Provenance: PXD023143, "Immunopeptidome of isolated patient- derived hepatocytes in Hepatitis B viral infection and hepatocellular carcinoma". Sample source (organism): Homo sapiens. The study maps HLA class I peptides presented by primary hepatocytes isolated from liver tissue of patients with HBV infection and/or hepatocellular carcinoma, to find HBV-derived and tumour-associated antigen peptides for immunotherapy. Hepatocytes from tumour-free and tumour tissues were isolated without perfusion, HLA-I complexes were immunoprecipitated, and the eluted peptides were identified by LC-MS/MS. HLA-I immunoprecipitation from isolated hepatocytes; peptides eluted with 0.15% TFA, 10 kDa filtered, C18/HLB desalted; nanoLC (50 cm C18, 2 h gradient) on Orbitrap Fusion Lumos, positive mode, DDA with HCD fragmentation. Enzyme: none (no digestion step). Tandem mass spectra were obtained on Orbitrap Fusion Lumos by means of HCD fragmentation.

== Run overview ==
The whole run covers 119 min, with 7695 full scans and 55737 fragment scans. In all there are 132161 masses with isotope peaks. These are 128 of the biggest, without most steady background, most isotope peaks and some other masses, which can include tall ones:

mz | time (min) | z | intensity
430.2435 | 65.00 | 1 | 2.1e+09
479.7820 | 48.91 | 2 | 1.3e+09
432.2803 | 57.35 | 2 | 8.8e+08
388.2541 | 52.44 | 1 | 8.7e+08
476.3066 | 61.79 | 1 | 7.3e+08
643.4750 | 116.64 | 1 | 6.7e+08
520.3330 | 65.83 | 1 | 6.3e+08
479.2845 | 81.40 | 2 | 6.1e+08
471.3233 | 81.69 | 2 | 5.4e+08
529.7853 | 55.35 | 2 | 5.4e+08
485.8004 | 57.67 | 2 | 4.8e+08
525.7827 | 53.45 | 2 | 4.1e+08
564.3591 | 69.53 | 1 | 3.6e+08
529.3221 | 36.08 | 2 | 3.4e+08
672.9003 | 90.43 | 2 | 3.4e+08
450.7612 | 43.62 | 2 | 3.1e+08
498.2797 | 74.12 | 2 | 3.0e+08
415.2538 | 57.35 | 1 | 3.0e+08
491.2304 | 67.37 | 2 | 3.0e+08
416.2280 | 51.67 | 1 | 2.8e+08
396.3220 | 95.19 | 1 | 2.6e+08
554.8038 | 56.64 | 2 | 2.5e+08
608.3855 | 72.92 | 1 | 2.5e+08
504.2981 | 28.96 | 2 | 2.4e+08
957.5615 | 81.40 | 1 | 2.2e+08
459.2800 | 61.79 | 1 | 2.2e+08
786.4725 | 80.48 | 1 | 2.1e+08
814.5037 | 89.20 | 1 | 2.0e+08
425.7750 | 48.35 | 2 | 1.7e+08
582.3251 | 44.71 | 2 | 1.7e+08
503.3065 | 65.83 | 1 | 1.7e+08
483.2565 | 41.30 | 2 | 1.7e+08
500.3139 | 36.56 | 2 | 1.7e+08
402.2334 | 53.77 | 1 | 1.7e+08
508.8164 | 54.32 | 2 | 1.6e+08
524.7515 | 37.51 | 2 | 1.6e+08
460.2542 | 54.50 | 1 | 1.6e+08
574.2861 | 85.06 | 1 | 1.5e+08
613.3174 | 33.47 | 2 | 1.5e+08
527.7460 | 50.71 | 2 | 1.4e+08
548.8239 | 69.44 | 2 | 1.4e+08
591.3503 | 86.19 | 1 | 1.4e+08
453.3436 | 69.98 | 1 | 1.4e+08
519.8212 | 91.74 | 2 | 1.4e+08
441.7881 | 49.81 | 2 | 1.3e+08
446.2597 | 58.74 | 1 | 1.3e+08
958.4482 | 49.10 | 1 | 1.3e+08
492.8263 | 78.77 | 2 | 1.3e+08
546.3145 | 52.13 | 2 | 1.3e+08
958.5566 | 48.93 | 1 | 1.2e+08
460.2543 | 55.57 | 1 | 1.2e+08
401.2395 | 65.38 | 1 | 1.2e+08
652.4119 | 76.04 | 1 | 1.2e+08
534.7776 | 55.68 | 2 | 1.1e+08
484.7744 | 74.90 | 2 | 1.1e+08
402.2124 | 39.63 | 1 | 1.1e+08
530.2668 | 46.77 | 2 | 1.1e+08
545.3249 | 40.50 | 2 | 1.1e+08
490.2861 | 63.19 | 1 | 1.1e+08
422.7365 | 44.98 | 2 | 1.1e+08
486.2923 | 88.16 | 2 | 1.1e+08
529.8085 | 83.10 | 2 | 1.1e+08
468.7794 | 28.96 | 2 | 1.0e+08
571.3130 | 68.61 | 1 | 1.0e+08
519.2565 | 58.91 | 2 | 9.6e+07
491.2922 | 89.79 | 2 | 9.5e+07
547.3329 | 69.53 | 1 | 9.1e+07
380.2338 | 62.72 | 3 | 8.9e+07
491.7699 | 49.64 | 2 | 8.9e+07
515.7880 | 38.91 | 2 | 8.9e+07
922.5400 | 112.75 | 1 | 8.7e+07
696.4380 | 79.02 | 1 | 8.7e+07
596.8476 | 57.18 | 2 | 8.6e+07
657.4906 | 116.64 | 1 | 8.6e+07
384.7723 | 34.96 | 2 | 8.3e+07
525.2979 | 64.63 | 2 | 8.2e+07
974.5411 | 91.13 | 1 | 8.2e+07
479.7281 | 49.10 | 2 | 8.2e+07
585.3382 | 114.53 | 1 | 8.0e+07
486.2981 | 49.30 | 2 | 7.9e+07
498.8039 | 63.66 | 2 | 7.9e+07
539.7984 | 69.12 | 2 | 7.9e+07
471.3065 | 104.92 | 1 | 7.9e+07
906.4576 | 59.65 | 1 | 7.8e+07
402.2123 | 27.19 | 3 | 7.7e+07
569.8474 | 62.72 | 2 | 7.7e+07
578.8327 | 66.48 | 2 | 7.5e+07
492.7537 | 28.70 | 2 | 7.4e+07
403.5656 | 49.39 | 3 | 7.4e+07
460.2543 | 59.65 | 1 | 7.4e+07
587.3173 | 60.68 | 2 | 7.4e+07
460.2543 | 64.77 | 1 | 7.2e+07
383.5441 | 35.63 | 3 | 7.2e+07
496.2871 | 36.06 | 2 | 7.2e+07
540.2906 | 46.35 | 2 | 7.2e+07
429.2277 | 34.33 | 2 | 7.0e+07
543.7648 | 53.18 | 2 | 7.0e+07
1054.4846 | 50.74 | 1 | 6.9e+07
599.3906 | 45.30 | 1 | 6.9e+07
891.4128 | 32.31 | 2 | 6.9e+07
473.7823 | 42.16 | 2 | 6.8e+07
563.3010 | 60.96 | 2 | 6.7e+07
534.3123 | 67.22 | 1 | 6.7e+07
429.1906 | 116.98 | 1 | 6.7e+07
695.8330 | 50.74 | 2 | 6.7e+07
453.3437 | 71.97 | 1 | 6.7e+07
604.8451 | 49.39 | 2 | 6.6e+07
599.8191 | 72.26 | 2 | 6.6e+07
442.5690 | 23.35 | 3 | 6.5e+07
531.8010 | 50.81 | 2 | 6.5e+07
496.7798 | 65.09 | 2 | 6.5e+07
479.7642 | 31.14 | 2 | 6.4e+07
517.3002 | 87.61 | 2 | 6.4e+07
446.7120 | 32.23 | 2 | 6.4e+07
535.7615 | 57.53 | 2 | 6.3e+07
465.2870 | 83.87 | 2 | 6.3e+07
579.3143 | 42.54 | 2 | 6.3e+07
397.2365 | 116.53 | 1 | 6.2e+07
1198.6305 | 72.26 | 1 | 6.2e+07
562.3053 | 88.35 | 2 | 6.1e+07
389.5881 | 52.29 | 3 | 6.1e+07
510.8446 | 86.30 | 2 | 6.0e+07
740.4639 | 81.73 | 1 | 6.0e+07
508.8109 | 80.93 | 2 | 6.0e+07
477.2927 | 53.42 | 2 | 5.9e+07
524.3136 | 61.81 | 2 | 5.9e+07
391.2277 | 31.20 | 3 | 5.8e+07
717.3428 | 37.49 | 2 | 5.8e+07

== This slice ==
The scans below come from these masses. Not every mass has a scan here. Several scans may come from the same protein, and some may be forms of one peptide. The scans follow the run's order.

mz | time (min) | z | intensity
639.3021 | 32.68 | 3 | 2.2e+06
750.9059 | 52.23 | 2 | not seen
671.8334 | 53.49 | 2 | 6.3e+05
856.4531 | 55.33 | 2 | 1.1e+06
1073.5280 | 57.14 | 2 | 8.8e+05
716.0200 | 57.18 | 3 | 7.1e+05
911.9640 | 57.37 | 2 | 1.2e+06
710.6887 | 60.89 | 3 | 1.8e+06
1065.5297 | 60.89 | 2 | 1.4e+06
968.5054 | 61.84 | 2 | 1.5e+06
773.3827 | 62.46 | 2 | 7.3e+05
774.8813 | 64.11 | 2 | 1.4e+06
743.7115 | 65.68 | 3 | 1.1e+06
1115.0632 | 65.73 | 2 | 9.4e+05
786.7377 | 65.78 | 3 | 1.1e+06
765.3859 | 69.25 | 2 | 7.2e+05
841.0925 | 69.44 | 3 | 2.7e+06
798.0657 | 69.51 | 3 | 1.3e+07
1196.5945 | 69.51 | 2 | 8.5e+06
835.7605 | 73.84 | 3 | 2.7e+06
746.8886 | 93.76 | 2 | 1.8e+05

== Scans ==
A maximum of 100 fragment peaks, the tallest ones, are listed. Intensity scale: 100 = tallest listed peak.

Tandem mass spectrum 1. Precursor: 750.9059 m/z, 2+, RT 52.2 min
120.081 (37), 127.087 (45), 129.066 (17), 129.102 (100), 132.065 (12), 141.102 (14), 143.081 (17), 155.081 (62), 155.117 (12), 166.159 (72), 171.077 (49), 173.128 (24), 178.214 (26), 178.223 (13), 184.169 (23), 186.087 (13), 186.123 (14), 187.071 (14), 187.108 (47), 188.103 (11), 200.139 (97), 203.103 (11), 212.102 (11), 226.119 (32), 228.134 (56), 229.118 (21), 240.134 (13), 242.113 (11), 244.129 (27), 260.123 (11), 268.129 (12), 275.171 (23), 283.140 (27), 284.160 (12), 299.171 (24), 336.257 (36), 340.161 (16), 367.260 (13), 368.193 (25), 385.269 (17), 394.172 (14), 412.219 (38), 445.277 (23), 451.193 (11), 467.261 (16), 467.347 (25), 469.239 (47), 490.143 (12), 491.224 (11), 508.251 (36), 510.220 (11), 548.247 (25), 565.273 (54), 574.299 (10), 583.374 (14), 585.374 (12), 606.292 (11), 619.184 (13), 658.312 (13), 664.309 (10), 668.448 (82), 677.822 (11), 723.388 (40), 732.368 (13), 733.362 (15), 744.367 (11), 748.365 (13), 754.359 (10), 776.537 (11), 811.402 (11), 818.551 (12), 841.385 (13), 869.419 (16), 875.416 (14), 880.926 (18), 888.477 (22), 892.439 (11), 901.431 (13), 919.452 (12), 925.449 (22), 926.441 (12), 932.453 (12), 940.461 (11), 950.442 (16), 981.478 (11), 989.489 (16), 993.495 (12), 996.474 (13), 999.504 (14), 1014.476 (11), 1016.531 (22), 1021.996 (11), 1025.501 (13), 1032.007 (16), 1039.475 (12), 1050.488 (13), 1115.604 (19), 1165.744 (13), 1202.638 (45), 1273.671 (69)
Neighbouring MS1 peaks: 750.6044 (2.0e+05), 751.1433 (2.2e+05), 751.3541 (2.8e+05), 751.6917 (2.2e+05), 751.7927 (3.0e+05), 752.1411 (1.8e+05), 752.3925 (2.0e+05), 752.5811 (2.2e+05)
Assignment: NIASVQTNEVGLKQ (prob. 0.99)
From: Carbamoyl-phosphate synthase [ammonia], mitochondrial (CPS1, P31327)
Interpreted peaks: y(1)-H2O (129.066); a(2) (200.139); b(2) (228.134); y(2) (275.171); b(3) (299.171); b(4)-H2O (368.193); y(4) (445.277); b(5)-H2O (467.261); y(8) (888.477); y(9)-NH3 (999.504); y(9) (1016.531); y(10) (1115.604); y(11) (1202.638); y(12) (1273.671)

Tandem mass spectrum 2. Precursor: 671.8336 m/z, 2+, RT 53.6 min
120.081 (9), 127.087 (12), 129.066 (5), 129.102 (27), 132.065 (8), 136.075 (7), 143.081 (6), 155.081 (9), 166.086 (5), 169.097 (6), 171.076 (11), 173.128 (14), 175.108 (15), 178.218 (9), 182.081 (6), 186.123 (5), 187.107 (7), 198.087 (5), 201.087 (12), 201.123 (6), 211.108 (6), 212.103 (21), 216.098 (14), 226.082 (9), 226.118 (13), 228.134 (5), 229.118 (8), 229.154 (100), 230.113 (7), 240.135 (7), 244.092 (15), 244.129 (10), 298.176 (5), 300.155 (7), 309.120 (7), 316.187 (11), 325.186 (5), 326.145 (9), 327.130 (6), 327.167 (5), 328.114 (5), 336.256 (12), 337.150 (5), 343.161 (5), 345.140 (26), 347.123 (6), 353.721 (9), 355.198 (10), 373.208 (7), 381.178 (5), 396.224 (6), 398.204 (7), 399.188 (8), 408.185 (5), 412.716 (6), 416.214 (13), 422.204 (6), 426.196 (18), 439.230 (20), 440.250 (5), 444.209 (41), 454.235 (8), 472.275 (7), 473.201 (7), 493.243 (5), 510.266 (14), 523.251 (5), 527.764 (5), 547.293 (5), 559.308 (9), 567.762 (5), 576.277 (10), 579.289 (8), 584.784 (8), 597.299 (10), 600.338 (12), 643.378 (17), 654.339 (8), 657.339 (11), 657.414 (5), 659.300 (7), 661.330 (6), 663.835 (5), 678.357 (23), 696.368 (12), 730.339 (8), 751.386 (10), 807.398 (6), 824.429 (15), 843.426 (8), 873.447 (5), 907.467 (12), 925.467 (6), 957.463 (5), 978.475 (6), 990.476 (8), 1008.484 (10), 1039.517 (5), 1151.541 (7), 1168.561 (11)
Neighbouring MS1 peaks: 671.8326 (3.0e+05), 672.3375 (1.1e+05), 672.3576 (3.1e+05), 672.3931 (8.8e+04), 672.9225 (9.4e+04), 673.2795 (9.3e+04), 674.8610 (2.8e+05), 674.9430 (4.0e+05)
Assignment: NPNIASVQTNEVG (prob. 0.99)
From: Carbamoyl-phosphate synthase [ammonia], mitochondrial (CPS1, P31327)
Interpreted peaks: y(2) (175.108); b(2) (212.103); b(3)-NH3 (309.120); internal-PNI (325.186); b(3) (326.145); internal-TNE-H2O (327.130); internal-NEV (343.161); internal-TNE (345.140); internal-PNIA (396.224); internal-SVQT (416.214); b(4)-NH3 (422.204); b(4) (439.230); internal-TNEV (444.209); internal-QTNE (473.201); b(5)-NH3 (493.243); b(5) (510.266); b(6)-H2O (579.289); b(6) (597.299); b(7)-H2O (678.357); b(7) (696.368); b(8)-NH3 (807.398); b(8) (824.429); b(9)-H2O (907.467); b(9) (925.467); b(10) (1039.517); b(11)-NH3 (1151.541); b(11) (1168.561)

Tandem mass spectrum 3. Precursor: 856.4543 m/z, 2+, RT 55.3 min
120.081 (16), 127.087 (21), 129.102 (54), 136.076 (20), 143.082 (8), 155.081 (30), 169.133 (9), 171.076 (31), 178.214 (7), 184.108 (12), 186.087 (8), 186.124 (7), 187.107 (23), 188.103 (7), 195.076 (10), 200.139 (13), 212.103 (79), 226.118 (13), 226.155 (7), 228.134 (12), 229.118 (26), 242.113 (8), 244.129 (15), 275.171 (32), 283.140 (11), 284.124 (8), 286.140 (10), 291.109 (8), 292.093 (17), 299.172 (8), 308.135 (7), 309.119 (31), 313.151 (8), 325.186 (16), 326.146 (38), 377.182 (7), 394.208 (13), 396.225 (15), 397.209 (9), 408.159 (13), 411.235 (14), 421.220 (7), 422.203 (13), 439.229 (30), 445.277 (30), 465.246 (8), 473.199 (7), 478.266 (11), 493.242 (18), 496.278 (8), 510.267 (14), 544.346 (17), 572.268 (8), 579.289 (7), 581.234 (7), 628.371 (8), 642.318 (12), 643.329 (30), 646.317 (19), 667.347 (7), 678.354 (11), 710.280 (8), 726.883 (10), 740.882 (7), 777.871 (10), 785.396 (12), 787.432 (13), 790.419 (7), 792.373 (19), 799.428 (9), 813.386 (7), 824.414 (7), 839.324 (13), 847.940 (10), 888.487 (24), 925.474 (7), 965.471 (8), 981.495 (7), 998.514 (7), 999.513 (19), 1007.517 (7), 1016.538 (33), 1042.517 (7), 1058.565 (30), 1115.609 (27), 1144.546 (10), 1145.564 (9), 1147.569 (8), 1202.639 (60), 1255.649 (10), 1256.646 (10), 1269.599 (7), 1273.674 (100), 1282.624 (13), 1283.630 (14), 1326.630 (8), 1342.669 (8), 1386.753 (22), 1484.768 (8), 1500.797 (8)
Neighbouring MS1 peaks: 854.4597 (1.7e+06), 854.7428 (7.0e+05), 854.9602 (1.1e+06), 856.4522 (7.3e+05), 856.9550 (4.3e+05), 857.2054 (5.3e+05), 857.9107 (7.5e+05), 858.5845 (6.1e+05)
Compared with scan 1, this peptide measures about 211.10 Da heavier. Recurring here: scan 1's y(2), y(4), y(8), y(9), y(10), y(11) and y(12). Shifted by that mass: scan 1's b(2) to 439.229 (b(4) here), b(3) to 510.267 (b(5) here).
Assignment: NPNIASVQTNEVGLKQ (prob. 0.99)
From: Carbamoyl-phosphate synthase [ammonia], mitochondrial (CPS1, P31327)
Interpreted peaks: a(2) (184.108); internal-SV (187.107); b(2)-NH3 (195.076); internal-NI-CO (200.139); b(2) (212.103); internal-NI (228.134); internal-EV (229.118); y(2) (275.171); internal-EVG (286.140); internal-NIA (299.172); b(3)-H2O (308.135); b(3)-NH3 (309.119); internal-PNI (325.186); b(3) (326.146); internal-PNIA (396.225); a(4) (411.235); b(4)-H2O (421.220); b(4)-NH3 (422.203); b(4) (439.229); y(4) (445.277); internal-QTNE (473.199); b(5)-NH3 (493.242); b(5) (510.267); y(5) (544.346); b(6)-H2O (579.289); b(7)-H2O (678.354); y(7) (787.432); y(15)-H2O^2 (790.419); y(15)^2 (799.428); precursor-NH3^2 (847.940); y(8) (888.487); b(9) (925.474); y(9)-NH3 (999.513); y(9) (1016.538); y(10) (1115.609); y(11) (1202.639); y(12)-NH3 (1256.646); y(12) (1273.674); y(13) (1386.753); y(14) (1500.797)

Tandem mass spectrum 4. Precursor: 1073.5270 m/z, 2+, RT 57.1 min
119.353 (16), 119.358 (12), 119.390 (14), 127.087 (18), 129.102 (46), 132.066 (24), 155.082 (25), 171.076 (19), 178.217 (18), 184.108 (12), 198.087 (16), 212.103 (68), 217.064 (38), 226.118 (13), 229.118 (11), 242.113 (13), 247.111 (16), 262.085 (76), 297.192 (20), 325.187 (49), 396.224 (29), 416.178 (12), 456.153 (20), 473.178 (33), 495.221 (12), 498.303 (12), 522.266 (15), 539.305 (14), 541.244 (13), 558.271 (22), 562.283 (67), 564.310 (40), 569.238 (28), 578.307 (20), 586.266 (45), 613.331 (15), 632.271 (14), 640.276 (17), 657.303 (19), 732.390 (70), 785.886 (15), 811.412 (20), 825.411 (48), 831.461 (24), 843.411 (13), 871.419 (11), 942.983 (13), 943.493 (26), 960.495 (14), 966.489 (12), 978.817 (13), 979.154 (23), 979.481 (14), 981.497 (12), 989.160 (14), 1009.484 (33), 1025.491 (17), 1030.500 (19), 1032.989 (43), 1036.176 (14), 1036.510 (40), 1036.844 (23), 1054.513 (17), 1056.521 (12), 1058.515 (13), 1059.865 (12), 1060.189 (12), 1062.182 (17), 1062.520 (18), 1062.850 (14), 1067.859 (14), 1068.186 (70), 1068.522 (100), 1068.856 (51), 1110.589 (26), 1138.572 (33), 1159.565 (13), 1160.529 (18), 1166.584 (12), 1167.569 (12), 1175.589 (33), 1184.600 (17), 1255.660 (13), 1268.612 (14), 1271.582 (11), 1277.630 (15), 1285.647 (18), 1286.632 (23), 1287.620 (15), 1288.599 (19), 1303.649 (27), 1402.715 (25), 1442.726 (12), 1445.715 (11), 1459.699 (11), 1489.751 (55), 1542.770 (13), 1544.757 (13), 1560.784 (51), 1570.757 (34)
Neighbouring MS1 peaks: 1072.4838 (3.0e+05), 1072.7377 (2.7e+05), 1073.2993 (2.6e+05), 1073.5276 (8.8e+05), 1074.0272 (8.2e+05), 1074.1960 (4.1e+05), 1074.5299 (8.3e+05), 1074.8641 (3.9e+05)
Assignment: M[Oxidation]NPNIASVQTNEVGLKQADT (prob. 0.99)
From: Carbamoyl-phosphate synthase [ammonia], mitochondrial (CPS1, P31327)
Interpreted peaks: b(2)-CH4SO (198.087); b(2) (262.085); internal-PNI (325.187); internal-PNIA (396.224); y(4)-H2O (416.178); b(4)-NH3 (456.153); b(4) (473.178); b(5)-CH4SO (522.266); a(5) (558.271); y(5) (562.283); b(5)-NH3 (569.238); b(5) (586.266); b(6)-NH3 (640.276); b(6) (657.303); y(7) (732.390); y(8) (831.461); b(8) (843.411); y(18)^2 (942.983); y(18)^2 iso1 (943.493); y(9) (960.495); y(11) (1175.589); y(12)-H2O (1285.647); y(12)-NH3 (1286.632); y(12) (1303.649); y(13) (1402.715); y(14) (1489.751); y(15)-H2O (1542.770); y(15) (1560.784)

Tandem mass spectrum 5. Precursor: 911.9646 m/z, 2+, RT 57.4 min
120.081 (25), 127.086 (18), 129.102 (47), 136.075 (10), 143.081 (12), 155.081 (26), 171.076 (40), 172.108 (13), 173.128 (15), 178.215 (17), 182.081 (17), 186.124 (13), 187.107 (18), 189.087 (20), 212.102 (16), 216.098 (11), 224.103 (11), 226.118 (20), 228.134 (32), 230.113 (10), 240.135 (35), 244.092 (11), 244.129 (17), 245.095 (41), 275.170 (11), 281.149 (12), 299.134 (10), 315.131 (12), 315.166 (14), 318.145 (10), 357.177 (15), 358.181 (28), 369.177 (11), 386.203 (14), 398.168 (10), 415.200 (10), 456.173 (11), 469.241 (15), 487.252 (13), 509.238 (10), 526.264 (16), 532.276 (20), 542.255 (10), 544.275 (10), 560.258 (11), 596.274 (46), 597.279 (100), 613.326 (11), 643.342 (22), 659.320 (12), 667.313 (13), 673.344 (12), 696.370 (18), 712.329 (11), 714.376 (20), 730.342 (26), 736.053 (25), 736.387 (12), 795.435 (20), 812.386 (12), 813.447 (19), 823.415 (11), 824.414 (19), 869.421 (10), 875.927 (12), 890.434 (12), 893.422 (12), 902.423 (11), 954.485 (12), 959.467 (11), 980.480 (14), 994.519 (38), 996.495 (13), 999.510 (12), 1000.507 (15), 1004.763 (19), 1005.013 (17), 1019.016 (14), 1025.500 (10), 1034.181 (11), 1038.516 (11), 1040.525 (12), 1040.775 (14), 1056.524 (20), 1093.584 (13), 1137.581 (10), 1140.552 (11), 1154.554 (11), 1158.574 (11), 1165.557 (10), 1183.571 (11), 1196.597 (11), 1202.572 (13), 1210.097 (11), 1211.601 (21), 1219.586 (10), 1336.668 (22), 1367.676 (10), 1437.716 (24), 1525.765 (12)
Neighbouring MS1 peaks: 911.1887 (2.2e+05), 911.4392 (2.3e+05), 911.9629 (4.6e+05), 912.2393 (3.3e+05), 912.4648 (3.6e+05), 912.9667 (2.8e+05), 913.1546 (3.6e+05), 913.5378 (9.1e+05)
Assignment: ASVQTNEVGLKQADTVY (prob. 0.90)
From: Carbamoyl-phosphate synthase [ammonia], mitochondrial (CPS1, P31327)
Interpreted peaks: Imm-Y (136.075); y(1) (182.081); b(3)-H2O (240.135); y(2) (281.149); b(4)-NH3 (369.177); b(4) (386.203); b(5)-H2O (469.241); b(5) (487.252); b(7)-H2O (712.329); b(7) (730.342); y(7) (824.414); y(9) (994.519); b(10) (999.510); y(10) (1093.584); y(12) (1336.668); y(13) (1437.716)

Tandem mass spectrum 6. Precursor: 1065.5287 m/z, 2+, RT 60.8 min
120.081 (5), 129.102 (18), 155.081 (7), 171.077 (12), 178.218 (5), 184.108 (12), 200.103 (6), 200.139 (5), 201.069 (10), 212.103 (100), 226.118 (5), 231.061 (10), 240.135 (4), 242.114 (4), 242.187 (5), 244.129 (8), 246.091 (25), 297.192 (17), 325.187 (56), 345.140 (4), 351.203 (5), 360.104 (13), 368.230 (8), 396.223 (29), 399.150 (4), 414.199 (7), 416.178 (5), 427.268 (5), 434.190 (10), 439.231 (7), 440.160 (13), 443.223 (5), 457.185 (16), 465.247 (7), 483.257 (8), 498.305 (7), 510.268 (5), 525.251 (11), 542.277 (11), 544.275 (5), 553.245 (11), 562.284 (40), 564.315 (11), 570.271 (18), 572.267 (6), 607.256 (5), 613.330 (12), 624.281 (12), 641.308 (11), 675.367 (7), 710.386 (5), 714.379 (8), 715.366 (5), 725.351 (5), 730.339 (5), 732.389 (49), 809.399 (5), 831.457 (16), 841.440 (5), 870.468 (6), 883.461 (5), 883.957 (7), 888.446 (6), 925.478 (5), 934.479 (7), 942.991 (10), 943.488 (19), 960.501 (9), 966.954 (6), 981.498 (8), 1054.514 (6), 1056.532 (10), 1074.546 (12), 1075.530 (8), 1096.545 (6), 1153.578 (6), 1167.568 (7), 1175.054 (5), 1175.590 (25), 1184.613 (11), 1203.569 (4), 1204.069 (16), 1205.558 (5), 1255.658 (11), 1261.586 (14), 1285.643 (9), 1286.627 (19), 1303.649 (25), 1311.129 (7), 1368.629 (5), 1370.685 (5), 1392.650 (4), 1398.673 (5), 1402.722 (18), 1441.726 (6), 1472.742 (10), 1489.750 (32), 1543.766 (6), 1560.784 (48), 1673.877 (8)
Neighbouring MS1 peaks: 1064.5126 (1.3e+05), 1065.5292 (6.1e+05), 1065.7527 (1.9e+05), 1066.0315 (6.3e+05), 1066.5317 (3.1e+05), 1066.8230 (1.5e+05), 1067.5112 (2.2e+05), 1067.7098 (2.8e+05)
Relative to scan 4, the neutral mass is about 16.00 Da lighter. The peaks in common include scan 4's y(8), y(9), y(11), y(12), y(13), y(14), y(15) and y(18)^2. Moved by the same mass: that scan's b(2) to 246.091, b(4) to 457.185, b(5) to 570.271, b(6) to 641.308.
Assignment: MNPNIASVQTNEVGLKQADT (prob. 0.99)
From: Carbamoyl-phosphate synthase [ammonia], mitochondrial (CPS1, P31327)
Interpreted peaks: internal-NP-CO (184.108); internal-QA (200.103); internal-NP (212.103); internal-LK (242.187); b(2) (246.091); internal-PNI (325.187); internal-TNE (345.140); internal-PNIA (396.223); y(4)-H2O (416.178); internal-GLKQ (427.268); y(4) (434.190); internal-NPNI (439.231); b(4)-NH3 (440.160); internal-VQTN (443.223); b(4) (457.185); internal-PNIAS (483.257); a(5) (542.277); y(5)-H2O (544.275); b(5)-NH3 (553.245); y(5) (562.284); b(5) (570.271); b(6)-NH3 (624.281); b(6) (641.308); y(6) (675.367); y(7)-H2O (714.379); y(7)-NH3 (715.366); y(7) (732.389); b(8)-H2O (809.399); y(8) (831.457); y(18)-NH3^2 (934.479); y(18)^2 (942.991); y(18)^2 iso1 (943.488); y(9) (960.501); y(10) (1074.546); y(11) (1175.590); y(12)-H2O (1285.643); y(12)-NH3 (1286.627); y(12) (1303.649); b(13) (1398.673); y(13) (1402.722); y(14) (1489.750); y(15)-NH3 (1543.766); y(15) (1560.784); y(16) (1673.877)

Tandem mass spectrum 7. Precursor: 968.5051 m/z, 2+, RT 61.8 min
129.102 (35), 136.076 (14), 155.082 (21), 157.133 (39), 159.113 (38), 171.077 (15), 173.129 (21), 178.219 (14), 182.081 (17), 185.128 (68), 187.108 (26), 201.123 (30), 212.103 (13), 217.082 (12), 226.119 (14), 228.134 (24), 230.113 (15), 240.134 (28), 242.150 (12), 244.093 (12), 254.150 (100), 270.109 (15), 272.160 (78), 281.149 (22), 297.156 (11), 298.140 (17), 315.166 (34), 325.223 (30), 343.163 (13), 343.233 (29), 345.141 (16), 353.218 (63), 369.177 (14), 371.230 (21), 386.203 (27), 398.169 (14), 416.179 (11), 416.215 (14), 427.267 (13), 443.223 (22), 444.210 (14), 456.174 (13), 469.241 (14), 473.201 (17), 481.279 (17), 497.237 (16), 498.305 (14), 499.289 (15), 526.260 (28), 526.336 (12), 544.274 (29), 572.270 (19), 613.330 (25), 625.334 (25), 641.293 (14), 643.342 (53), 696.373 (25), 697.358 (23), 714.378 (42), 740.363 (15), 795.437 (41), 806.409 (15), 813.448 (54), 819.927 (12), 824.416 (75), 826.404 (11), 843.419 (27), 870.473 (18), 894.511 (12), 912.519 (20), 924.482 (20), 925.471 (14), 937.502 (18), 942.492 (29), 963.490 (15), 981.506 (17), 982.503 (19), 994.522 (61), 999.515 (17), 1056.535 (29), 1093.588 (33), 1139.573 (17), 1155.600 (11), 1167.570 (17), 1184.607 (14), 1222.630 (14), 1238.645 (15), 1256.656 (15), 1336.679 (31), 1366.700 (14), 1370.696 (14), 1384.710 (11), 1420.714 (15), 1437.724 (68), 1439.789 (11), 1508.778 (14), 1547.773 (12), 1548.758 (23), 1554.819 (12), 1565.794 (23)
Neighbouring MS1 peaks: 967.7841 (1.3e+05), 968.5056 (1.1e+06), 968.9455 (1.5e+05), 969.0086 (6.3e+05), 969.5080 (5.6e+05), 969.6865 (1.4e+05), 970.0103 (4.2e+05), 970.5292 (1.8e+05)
Relative to scan 5, this peptide measures about 113.08 Da heavier. The peaks in common include that scan's y(1), y(2), y(7), y(9), y(10), y(12) and y(13). Moved by the same mass: scan 5's b(4) to 499.289 (b(5) here), b(7) to 843.419 (b(8) here).
Assignment: IASVQTNEVGLKQADTVY (prob. 0.99)
From: Carbamoyl-phosphate synthase [ammonia], mitochondrial (CPS1, P31327)
Interpreted peaks: Imm-Y (136.076); a(2) (157.133); internal-SV-CO (159.113); internal-TV-CO (173.129); y(1) (182.081); b(2) (185.128); internal-SV (187.108); internal-TV (201.123); internal-QT-H2O (212.103); internal-DT (217.082); internal-VQ (228.134); internal-QT (230.113); internal-NE (244.093); b(3)-H2O (254.150); b(3) (272.160); y(2) (281.149); internal-SVQ-H2O (297.156); internal-SVQ (315.166); internal-NEV (343.163); a(4) (343.233); internal-TNE (345.141); b(4)-H2O (353.218); b(4) (371.230); internal-ASVQ (386.203); internal-QADT (416.179); internal-SVQT (416.215); internal-GLKQ (427.267); internal-VQTN (443.223); internal-TNEV (444.210); internal-QTNE (473.201); b(5)-H2O (481.279); b(5) (499.289); b(7)-H2O (696.373); b(7)-NH3 (697.358); b(7) (714.378); y(7)-H2O (806.409); b(16)-NH3^2 (819.927); y(7) (824.416); b(8)-NH3 (826.404); b(8) (843.419); b(9)-H2O (924.482); b(9)-NH3 (925.471); y(8) (937.502); b(9) (942.492); b(10)-H2O (981.506); b(10)-H2O iso1 (982.503); y(9) (994.522); b(10) (999.515); y(10) (1093.588); y(11) (1222.630); y(12) (1336.679); y(13)-NH3 (1420.714); y(13) (1437.724); b(14) (1439.789); y(14)-H2O (1547.773); y(14)-NH3 (1548.758); b(15) (1554.819); y(14) (1565.794)

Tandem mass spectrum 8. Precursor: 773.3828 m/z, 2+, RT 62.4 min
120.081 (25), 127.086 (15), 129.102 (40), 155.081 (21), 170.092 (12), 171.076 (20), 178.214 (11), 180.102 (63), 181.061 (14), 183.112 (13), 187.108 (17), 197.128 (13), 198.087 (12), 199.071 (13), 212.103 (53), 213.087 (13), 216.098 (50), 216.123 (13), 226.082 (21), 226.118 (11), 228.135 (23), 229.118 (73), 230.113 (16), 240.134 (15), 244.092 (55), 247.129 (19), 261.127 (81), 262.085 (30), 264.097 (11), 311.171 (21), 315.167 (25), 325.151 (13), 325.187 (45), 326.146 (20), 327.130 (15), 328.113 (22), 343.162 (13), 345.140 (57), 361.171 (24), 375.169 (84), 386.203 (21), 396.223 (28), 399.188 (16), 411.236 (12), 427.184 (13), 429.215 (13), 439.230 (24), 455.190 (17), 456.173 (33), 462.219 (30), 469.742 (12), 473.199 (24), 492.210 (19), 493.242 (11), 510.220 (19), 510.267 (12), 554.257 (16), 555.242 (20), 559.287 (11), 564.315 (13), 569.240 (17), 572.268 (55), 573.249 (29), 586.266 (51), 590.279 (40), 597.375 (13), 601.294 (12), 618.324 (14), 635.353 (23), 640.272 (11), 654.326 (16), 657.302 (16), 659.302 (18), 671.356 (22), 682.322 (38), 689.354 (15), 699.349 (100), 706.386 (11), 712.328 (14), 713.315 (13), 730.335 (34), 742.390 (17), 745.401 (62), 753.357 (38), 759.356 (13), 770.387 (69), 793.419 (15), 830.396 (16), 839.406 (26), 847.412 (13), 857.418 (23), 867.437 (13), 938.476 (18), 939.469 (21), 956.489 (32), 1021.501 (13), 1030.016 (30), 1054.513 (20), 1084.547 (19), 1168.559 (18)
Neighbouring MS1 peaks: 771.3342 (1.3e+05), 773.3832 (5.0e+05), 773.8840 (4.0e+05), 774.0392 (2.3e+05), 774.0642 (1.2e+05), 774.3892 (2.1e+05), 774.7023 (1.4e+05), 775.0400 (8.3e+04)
Assignment: LM[Oxidation]NPNIASVQTNEV (prob. 0.99)
From: Carbamoyl-phosphate synthase [ammonia], mitochondrial (CPS1, P31327)
Interpreted peaks: b(2)-CH4SO (197.128); y(2)-H2O (229.118); y(2) (247.129); b(2) (261.127); b(3)-CH4SO (311.171); internal-SVQ (315.167); internal-PNI (325.187); internal-NPN (326.146); internal-TNE-H2O (327.130); y(3)-H2O (343.162); internal-TNE (345.140); y(3) (361.171); b(3) (375.169); internal-NIAS (386.203); internal-PNIA (396.223); internal-NPNI (439.230); y(4) (462.219); internal-QTNE (473.199); b(5)-NH3 (569.240); y(5)-H2O (572.268); y(5)-NH3 (573.249); b(5) (586.266); y(5) (590.279); b(6)-CH4SO (635.353); a(6) (671.356); b(6)-NH3 (682.322); b(6) (699.349); b(7)-CH4SO (706.386); a(7) (742.390); b(7)-NH3 (753.357); y(7)-NH3 (759.356); b(7) (770.387); b(8)-CH4SO (793.419); y(8)-NH3 (830.396); b(8)-H2O (839.406); y(8) (847.412); b(8) (857.418); b(9)-H2O (938.476); b(9) (956.489); b(10) (1084.547); b(11)-NH3 (1168.559)

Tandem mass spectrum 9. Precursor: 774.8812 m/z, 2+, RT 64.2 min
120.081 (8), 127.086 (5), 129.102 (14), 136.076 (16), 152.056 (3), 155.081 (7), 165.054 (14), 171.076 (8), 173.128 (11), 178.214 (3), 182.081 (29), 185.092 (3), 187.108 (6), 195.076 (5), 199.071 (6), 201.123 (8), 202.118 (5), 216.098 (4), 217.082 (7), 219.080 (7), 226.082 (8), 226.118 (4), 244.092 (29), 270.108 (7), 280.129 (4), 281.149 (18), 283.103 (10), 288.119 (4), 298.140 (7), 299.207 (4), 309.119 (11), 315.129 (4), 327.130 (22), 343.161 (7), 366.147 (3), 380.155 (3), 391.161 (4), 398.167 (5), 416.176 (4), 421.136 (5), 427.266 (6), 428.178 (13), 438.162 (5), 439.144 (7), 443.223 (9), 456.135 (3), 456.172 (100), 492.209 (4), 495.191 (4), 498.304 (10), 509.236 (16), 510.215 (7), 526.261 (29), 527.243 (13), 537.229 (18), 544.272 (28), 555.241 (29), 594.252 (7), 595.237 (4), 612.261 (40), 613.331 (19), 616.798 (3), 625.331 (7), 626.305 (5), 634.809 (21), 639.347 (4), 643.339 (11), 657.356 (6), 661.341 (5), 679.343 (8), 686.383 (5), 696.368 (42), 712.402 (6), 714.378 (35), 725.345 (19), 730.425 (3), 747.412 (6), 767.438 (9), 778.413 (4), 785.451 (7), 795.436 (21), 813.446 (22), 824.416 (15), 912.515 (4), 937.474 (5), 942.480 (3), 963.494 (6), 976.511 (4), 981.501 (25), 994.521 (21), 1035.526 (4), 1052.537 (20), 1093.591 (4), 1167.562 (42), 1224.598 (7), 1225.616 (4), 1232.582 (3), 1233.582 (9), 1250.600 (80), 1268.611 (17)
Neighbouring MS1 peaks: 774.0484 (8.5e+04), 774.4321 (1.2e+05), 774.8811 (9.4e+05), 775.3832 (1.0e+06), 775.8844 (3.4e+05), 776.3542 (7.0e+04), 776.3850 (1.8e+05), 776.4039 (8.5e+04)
Compared with scan 5, the neutral mass is about 274.17 Da lighter. The peaks in common include scan 5's y(1), y(2), y(7), y(9) and y(10). Shifted by that mass: that scan's b(7) to 456.172 (b(4) here), b(10) to 725.345 (b(7) here).
Assignment: [Gln->pyro-Glu]-QTNEVGLKQADTVY (prob. 0.99)
From: Carbamoyl-phosphate synthase [ammonia], mitochondrial (CPS1, P31327)
Interpreted peaks: Imm-Y (136.076); internal-TV-CO (173.128); y(1) (182.081); a(2) (185.092); b(2)-H2O (195.076); internal-DT-H2O (199.071); internal-TV (201.123); internal-TN (216.098); internal-DT (217.082); internal-NE-H2O (226.082); internal-NE (244.092); internal-ADT-H2O (270.108); y(2) (281.149); internal-ADT (288.119); internal-GLK (299.207); b(3)-H2O (309.119); internal-QAD (315.129); b(3) (327.130); internal-NEV (343.161); internal-QADT (416.176); internal-GLKQ (427.266); a(4) (428.178); b(4)-H2O (438.162); b(4)-NH3 (439.144); internal-KQAD (443.223); b(4) (456.172); a(5) (527.243); b(5)-H2O (537.229); b(5) (555.241); b(6)-H2O (594.252); b(6)-NH3 (595.237); b(6) (612.261); b(12)^2 (634.809); b(7) (725.345); y(7) (824.416); b(9)-H2O (963.494); y(9)-H2O (976.511); b(9) (981.501); y(9) (994.521); b(10) (1052.537); y(10) (1093.591); b(11) (1167.562); b(12)-H2O (1250.600); b(12) (1268.611)

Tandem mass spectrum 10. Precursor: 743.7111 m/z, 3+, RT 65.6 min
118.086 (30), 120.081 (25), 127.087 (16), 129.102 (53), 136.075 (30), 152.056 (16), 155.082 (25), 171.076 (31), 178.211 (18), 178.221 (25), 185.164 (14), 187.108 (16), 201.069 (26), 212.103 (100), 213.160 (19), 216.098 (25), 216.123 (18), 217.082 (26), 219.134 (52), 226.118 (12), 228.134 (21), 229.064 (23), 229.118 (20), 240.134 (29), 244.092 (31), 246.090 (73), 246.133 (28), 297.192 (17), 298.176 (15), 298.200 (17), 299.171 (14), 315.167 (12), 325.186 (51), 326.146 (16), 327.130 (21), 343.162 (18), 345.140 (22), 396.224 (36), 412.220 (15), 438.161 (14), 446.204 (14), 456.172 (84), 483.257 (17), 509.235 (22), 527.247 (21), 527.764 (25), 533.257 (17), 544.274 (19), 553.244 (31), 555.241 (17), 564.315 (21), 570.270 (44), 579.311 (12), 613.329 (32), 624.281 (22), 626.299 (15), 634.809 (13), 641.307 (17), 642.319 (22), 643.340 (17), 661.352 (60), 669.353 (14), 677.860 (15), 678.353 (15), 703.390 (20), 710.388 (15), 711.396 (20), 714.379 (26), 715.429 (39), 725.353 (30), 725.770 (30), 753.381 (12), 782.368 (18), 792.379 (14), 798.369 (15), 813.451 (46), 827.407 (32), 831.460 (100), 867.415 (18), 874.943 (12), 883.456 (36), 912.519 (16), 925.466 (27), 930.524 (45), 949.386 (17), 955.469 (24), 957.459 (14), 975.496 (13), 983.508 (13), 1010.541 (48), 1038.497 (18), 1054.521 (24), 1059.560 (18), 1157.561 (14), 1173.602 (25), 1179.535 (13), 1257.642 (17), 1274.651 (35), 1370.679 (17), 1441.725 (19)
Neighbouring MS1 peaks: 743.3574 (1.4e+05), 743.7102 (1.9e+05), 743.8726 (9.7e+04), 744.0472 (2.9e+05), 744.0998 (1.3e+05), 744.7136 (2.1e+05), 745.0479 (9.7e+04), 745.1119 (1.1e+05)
Compared with scan 6, this peptide measures about 99.07 Da heavier. Recurring here: scan 6's b(2), b(5) and b(6). Moved by the same mass: scan 6's y(4) to 533.257 (y(5) here), y(5) to 661.352 (y(6) here), y(7) to 831.460 (y(8) here), y(8) to 930.524 (y(9) here), y(9) to 1059.560 (y(10) here).
Assignment: MNPNIASVQTNEVGLKQADTV (prob. 0.99)
From: Carbamoyl-phosphate synthase [ammonia], mitochondrial (CPS1, P31327)
Interpreted peaks: y(1) (118.086); y(2) (219.134); b(2)-NH3 (229.064); b(2) (246.090); internal-NIA (299.171); internal-SVQ (315.167); internal-PNI (325.186); internal-NPN (326.146); internal-TNE-H2O (327.130); internal-NEV (343.162); internal-TNE (345.140); internal-PNIA (396.224); internal-PNIAS (483.257); y(5) (533.257); b(5)-NH3 (553.244); b(5) (570.270); b(6)-NH3 (624.281); b(6) (641.307); y(6)-H2O (643.340); y(6) (661.352); y(8)-H2O (813.451); b(8) (827.407); y(8) (831.460); y(9)-H2O (912.519); y(9) (930.524); b(9) (955.469); y(19)-H2O^2 (983.508); b(10)-H2O (1038.497); y(10) (1059.560); y(11) (1173.602); y(12)-NH3 (1257.642); y(12) (1274.651)

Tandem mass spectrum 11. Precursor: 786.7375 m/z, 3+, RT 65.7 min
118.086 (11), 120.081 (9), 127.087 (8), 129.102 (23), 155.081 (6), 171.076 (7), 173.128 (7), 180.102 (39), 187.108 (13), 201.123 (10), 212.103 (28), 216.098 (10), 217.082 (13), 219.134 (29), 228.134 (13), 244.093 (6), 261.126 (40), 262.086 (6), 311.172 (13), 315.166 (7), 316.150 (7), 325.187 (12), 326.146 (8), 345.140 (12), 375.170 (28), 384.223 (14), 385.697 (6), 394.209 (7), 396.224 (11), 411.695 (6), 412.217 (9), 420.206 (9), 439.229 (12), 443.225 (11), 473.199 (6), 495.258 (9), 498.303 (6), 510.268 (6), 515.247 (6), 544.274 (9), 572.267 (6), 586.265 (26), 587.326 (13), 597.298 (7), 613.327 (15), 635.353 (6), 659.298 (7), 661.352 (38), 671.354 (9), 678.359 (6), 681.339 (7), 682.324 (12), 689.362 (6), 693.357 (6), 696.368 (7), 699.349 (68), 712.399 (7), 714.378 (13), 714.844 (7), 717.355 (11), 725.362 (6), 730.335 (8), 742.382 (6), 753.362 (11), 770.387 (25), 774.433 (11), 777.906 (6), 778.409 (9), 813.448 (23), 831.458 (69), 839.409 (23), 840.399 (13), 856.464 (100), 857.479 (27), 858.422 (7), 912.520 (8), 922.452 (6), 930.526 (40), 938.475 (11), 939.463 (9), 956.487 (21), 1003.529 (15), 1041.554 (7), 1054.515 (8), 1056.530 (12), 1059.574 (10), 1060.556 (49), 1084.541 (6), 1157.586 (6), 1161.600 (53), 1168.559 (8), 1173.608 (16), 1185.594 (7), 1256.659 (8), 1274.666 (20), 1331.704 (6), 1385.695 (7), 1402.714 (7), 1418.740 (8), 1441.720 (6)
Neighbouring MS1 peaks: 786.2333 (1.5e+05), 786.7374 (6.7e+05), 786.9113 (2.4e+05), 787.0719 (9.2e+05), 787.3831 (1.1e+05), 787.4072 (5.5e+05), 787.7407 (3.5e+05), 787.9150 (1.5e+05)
Against scan 8, the neutral mass is about 812.44 Da heavier. Recurring here: scan 8's b(2), b(3), b(5), b(6), b(7), b(9) and b(10). Shifted by that mass: scan 8's y(2) to 1059.574 (y(10) here), y(3) to 1173.608 (y(11) here), y(4) to 1274.666 (y(12) here), y(5) to 1402.714 (y(13) here).
Assignment: LM[Oxidation]NPNIASVQTNEVGLKQADTV (prob. 0.99)
From: Carbamoyl-phosphate synthase [ammonia], mitochondrial (CPS1, P31327)
Interpreted peaks: y(1) (118.086); internal-SV (187.108); y(2)-H2O (201.123); internal-NP (212.103); internal-TN (216.098); internal-DT (217.082); y(2) (219.134); internal-NI (228.134); internal-NE (244.093); b(2) (261.126); internal-M[Oxidation]N (262.086); b(3)-CH4SO (311.172); internal-SVQ (315.166); y(3)-H2O (316.150); internal-PNI (325.187); internal-NPN (326.146); internal-TNE (345.140); b(3) (375.170); internal-PNIA (396.224); internal-NPNI (439.229); internal-VQTN (443.225); internal-QTNE (473.199); y(5)-H2O (515.247); b(5) (586.265); b(6)-CH4SO (635.353); y(6) (661.352); a(6) (671.354); b(6)-H2O (681.339); b(6)-NH3 (682.324); b(6) (699.349); b(7)-NH3 (753.362); b(7) (770.387); y(7) (774.433); y(8)-H2O (813.448); y(8) (831.458); b(8)-H2O (839.409); b(8)-NH3 (840.399); y(9)-H2O (912.520); y(9) (930.526); b(9)-H2O (938.475); b(9)-NH3 (939.463); b(9) (956.487); y(10)-H2O (1041.554); y(10) (1059.574); b(10) (1084.541); b(11)-NH3 (1168.559); y(11) (1173.608); b(11) (1185.594); y(12) (1274.666); y(13)-NH3 (1385.695); y(13) (1402.714)

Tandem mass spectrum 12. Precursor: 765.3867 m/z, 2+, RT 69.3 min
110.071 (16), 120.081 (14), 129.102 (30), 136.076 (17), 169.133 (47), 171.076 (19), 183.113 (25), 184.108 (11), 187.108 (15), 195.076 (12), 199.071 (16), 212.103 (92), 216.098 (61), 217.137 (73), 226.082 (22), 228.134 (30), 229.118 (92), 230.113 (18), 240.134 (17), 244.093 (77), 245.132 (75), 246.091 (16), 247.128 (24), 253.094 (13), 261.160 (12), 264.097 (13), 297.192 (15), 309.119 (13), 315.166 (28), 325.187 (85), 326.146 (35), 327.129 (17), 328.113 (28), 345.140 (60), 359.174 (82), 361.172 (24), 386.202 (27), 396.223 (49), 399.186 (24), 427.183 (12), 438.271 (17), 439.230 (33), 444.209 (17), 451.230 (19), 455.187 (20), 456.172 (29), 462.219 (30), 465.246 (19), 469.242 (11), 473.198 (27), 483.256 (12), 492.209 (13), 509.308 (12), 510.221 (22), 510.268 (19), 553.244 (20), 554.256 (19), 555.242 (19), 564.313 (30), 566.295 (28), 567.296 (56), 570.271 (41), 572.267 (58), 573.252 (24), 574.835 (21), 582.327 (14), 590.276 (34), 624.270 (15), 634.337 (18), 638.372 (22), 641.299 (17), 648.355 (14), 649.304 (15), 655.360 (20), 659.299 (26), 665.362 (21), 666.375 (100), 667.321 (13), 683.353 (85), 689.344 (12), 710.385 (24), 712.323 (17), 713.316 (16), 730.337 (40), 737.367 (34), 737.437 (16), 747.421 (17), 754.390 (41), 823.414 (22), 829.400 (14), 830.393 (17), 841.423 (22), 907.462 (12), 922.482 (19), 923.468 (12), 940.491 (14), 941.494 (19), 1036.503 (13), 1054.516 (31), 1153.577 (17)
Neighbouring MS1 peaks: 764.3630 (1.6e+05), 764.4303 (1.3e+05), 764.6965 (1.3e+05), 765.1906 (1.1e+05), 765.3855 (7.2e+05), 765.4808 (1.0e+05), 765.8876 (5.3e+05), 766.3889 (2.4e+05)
Against scan 8, the neutral mass is about 15.99 Da lighter. The peaks in common include scan 8's y(2), y(3), y(4) and y(5). Shifted by that mass: scan 8's b(2) to 245.132, b(3) to 359.174, b(5) to 570.271, b(6) to 683.353, b(7) to 754.390.
Assignment: LMNPNIASVQTNEV (prob. 0.99)
From: Carbamoyl-phosphate synthase [ammonia], mitochondrial (CPS1, P31327)
Interpreted peaks: a(2) (217.137); y(2)-H2O (229.118); b(2) (245.132); y(2) (247.128); internal-SVQ (315.166); internal-PNI (325.187); internal-NPN (326.146); internal-TNE-H2O (327.129); internal-TNE (345.140); b(3) (359.174); y(3) (361.172); internal-NIAS (386.202); internal-PNIA (396.223); internal-NPNI (439.230); y(4)-H2O (444.209); y(4) (462.219); internal-QTNE (473.198); internal-PNIAS (483.256); b(5)-NH3 (553.244); b(5) (570.271); y(5)-H2O (572.267); y(5)-NH3 (573.252); internal-PNIASV (582.327); y(5) (590.276); a(6) (655.360); b(6) (683.353); y(6) (689.344); b(7)-NH3 (737.367); b(7) (754.390); b(8)-H2O (823.414); y(8)-H2O (829.400); y(8)-NH3 (830.393); b(8) (841.423); b(9)-H2O (922.482); b(9)-NH3 (923.468); b(9) (940.491); y(11)-H2O (1153.577)

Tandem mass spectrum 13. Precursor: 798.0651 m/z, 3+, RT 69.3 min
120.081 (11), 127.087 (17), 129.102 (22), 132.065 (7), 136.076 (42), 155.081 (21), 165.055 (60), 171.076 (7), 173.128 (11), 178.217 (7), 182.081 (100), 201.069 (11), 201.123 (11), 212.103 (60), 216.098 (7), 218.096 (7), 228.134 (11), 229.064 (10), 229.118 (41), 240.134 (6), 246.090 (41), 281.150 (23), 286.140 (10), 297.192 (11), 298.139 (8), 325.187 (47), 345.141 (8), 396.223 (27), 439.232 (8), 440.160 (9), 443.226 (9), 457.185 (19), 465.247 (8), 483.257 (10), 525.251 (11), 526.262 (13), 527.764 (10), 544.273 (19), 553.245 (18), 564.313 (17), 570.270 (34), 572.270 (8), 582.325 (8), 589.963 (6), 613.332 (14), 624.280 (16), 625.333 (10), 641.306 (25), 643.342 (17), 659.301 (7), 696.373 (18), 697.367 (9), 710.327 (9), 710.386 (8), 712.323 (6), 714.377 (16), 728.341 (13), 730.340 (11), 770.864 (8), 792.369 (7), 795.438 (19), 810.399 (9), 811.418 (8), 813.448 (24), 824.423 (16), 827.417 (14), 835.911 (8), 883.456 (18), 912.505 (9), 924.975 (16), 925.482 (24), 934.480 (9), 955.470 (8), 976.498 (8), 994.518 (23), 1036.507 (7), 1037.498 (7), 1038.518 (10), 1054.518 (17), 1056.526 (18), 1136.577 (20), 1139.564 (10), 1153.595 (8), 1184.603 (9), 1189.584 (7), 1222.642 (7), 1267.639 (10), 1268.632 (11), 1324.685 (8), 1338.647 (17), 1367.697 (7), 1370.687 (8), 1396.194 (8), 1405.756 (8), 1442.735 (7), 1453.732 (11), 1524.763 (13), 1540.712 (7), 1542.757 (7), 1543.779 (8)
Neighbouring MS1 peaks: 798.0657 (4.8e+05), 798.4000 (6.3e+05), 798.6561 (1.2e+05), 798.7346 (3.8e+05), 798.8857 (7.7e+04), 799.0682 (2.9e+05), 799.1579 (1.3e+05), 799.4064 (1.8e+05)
Compared with scan 10, the neutral mass is about 163.06 Da heavier. Shared peaks include that scan's b(2), b(5), b(6), b(8) and b(9). Moved by the same mass: scan 10's y(1) to 281.150 (y(2) here), y(6) to 824.423 (y(7) here), y(8) to 994.518 (y(9) here), y(10) to 1222.642 (y(11) here).
Assignment: MNPNIASVQTNEVGLKQADTVY (prob. 0.99)
From: Carbamoyl-phosphate synthase [ammonia], mitochondrial (CPS1, P31327)
Interpreted peaks: Imm-Y (136.076); y(1) (182.081); a(2) (218.096); b(2)-NH3 (229.064); b(2) (246.090); y(2) (281.150); internal-EVG (286.140); internal-PNI (325.187); internal-TNE (345.141); internal-PNIA (396.223); internal-NPNI (439.232); b(4)-NH3 (440.160); internal-VQTN (443.226); b(4) (457.185); internal-PNIAS (483.257); b(5)-NH3 (553.245); b(5) (570.270); internal-PNIASV (582.325); b(6)-NH3 (624.280); b(6) (641.306); b(7)-H2O (710.327); b(7) (728.341); y(7) (824.423); b(8) (827.417); b(9) (955.470); y(9)-H2O (976.498); y(9) (994.518); b(10) (1056.526); y(11) (1222.642)

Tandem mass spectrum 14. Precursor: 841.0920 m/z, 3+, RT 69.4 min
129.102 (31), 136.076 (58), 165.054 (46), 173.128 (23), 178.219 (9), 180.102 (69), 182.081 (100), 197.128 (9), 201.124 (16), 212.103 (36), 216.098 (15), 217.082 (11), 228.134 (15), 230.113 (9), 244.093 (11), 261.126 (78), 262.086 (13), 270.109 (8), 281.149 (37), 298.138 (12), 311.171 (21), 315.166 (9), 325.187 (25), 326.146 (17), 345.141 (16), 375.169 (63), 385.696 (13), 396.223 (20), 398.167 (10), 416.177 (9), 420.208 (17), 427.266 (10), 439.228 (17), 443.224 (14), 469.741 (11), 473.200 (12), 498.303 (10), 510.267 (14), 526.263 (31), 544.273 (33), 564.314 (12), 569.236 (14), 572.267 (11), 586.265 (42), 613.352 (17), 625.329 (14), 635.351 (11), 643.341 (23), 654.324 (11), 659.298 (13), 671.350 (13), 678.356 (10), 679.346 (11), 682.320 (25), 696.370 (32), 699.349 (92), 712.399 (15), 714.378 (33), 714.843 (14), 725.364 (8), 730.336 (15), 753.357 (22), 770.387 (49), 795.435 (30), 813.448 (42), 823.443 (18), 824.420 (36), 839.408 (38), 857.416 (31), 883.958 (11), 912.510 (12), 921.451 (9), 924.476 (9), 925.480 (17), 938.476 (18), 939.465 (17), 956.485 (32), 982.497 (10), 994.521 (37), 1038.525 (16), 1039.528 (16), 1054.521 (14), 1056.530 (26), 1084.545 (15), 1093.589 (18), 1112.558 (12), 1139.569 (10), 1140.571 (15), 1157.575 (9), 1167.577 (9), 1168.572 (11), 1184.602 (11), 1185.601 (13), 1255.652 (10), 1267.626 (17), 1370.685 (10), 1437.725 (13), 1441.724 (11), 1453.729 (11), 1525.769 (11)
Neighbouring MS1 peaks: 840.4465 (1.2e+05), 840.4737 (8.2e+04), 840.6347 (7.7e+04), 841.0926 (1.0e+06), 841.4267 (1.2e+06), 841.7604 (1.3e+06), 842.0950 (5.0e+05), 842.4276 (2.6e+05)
Against scan 11, this peptide measures about 163.06 Da heavier. Recurring here: scan 11's b(2), b(3), b(5), b(6), b(7), b(9), b(10) and b(11). Shifted by that mass: that scan's y(1) to 281.149 (y(2) here), y(6) to 824.420 (y(7) here), y(8) to 994.521 (y(9) here), y(9) to 1093.589 (y(10) here), y(12) to 1437.725 (y(13) here).
Assignment: LM[Oxidation]NPNIASVQTNEVGLKQADTVY (prob. 0.99)
From: Carbamoyl-phosphate synthase [ammonia], mitochondrial (CPS1, P31327)
Interpreted peaks: Imm-Y (136.076); internal-TV-CO (173.128); y(1) (182.081); b(2)-CH4SO (197.128); internal-TV (201.124); internal-NP (212.103); internal-TN (216.098); internal-DT (217.082); internal-NI (228.134); internal-QT (230.113); internal-NE (244.093); b(2) (261.126); internal-M[Oxidation]N (262.086); y(2) (281.149); b(3)-CH4SO (311.171); internal-SVQ (315.166); internal-PNI (325.187); internal-NPN (326.146); internal-TNE (345.141); b(3) (375.169); internal-PNIA (396.223); internal-QADT (416.177); internal-GLKQ (427.266); internal-NPNI (439.228); internal-VQTN (443.224); internal-QTNE (473.200); b(5)-NH3 (569.236); b(5) (586.265); b(6)-CH4SO (635.351); a(6) (671.350); b(6)-NH3 (682.320); b(6) (699.349); b(7)-NH3 (753.357); b(7) (770.387); y(7) (824.420); b(8)-H2O (839.408); b(8) (857.416); b(9)-H2O (938.476); b(9)-NH3 (939.465); b(9) (956.485); y(9) (994.521); b(10) (1084.545); y(10) (1093.589); b(21)-NH3^2 (1112.558); b(11)-H2O (1167.577); b(11)-NH3 (1168.572); b(11) (1185.601); y(13) (1437.725)

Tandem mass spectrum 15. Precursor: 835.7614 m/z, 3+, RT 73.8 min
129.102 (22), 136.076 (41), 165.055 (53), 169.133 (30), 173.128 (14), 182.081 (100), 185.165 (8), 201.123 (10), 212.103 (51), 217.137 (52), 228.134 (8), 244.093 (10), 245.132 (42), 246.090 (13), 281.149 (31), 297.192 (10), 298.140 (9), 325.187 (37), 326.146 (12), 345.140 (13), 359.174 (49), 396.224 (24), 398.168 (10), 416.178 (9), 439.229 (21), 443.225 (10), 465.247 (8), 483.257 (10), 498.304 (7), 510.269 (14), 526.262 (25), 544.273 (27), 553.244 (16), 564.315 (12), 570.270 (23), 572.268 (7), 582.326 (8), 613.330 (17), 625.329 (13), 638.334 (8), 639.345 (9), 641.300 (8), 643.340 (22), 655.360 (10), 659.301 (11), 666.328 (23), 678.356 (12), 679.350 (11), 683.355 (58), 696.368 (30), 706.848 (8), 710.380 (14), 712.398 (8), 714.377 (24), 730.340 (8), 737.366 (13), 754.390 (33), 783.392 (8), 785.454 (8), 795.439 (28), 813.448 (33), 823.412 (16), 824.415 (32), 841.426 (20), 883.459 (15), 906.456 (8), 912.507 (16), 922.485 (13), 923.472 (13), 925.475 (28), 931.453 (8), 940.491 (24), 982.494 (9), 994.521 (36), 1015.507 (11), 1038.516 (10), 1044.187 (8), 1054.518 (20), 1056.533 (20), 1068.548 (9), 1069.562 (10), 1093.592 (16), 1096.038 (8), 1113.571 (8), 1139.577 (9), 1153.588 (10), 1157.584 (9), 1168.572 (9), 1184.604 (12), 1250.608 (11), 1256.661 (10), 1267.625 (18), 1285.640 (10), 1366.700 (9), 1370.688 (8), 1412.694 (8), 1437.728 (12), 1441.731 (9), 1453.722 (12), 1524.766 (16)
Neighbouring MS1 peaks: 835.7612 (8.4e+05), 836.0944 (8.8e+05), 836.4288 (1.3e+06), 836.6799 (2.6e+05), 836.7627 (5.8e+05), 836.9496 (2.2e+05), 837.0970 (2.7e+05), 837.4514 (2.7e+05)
Compared with scan 14, this peptide measures about 15.99 Da lighter. Recurring here: that scan's y(1), y(2), y(7), y(9), y(10) and y(13). Shifted by that mass: scan 14's b(2) to 245.132, b(3) to 359.174, b(5) to 570.270, b(6) to 683.355, b(7) to 754.390.
Assignment: LMNPNIASVQTNEVGLKQADTVY (prob. 0.99)
From: Carbamoyl-phosphate synthase [ammonia], mitochondrial (CPS1, P31327)
Interpreted peaks: Imm-Y (136.076); y(1) (182.081); a(2) (217.137); b(2) (245.132); y(2) (281.149); internal-PNI (325.187); internal-NPN (326.146); internal-TNE (345.140); b(3) (359.174); internal-PNIA (396.224); internal-QADT (416.178); internal-NPNI (439.229); internal-VQTN (443.225); internal-PNIAS (483.257); b(5)-NH3 (553.244); b(5) (570.270); internal-PNIASV (582.326); a(6) (655.360); b(6)-NH3 (666.328); b(6) (683.355); b(7)-NH3 (737.366); b(7) (754.390); y(14)^2 (783.392); b(8)-H2O (823.412); y(7) (824.415); b(8) (841.426); b(9)-H2O (922.485); b(9)-NH3 (923.472); b(9) (940.491); y(9) (994.521); b(10) (1068.548); y(10) (1093.592); b(22)-H2O^2 (1153.588); b(13) (1412.694); y(13) (1437.728)

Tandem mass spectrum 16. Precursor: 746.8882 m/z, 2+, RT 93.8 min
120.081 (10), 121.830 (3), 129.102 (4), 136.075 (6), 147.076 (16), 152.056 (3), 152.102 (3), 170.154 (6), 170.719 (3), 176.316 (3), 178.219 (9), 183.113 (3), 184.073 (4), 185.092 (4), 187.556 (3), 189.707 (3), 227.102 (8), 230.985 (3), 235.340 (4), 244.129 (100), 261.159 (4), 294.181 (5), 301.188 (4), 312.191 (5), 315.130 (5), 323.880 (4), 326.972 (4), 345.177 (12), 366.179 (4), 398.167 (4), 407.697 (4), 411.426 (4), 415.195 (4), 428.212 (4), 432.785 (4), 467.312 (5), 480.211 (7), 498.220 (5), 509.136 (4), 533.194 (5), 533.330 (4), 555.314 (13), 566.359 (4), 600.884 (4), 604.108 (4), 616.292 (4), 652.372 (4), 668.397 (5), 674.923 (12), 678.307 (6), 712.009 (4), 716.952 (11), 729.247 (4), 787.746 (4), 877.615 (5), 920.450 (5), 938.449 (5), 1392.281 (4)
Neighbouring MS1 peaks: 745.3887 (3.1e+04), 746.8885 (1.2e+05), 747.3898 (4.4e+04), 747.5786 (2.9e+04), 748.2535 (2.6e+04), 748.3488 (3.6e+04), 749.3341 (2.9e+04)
Assignment: QADTVYFLPITPQ (prob. 0.98)
From: Carbamoyl-phosphate synthase [ammonia], mitochondrial (CPS1, P31327)
Interpreted peaks: Imm-F (120.081); Imm-Y (136.075); y(1) (147.076); y(2)-NH3 (227.102); y(2) (244.129); internal-FL (261.159); internal-PIT-H2O (294.181); internal-PIT (312.191); b(3) (315.130); y(3) (345.177); b(4)-H2O (398.167); b(5)-NH3 (498.220); y(5) (555.314); y(6) (668.397); b(6) (678.307); b(8)-H2O (920.450)

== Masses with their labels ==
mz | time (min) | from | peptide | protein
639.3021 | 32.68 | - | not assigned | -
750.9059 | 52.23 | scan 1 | NIASVQTNEVGLKQ | CPS1
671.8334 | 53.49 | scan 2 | NPNIASVQTNEVG | CPS1
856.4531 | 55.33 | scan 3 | NPNIASVQTNEVGLKQ | CPS1
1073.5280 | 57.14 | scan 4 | M[Oxidation]NPNIASVQTNEVGLKQADT | CPS1
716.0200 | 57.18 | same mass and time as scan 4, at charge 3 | M[Oxidation]NPNIASVQTNEVGLKQADT | CPS1
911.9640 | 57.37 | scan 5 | ASVQTNEVGLKQADTVY | CPS1
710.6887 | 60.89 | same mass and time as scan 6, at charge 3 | MNPNIASVQTNEVGLKQADT | CPS1
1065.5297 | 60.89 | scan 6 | MNPNIASVQTNEVGLKQADT | CPS1
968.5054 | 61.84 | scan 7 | IASVQTNEVGLKQADTVY | CPS1
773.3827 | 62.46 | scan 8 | LM[Oxidation]NPNIASVQTNEV | CPS1
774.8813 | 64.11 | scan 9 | [Gln->pyro-Glu]-QTNEVGLKQADTVY | CPS1
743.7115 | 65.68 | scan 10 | MNPNIASVQTNEVGLKQADTV | CPS1
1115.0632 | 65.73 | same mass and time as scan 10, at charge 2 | MNPNIASVQTNEVGLKQADTV | CPS1
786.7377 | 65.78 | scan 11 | LM[Oxidation]NPNIASVQTNEVGLKQADTV | CPS1
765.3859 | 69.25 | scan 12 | LMNPNIASVQTNEV | CPS1
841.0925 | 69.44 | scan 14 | LM[Oxidation]NPNIASVQTNEVGLKQADTVY | CPS1
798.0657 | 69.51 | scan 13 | MNPNIASVQTNEVGLKQADTVY | CPS1
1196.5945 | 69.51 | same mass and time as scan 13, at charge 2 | MNPNIASVQTNEVGLKQADTVY | CPS1
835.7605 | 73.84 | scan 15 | LMNPNIASVQTNEVGLKQADTVY | CPS1
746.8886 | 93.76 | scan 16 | QADTVYFLPITPQ | CPS1

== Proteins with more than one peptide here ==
- Scans 1, 2, 3, 4, 5, 6, 7, 8, 9, 10, 11, 12, 13, 14, 15 and 16: 13 peptides of Carbamoyl-phosphate synthase [ammonia], mitochondrial (CPS1, P31327). These scans cover residues 461-490 of its 1500 residues.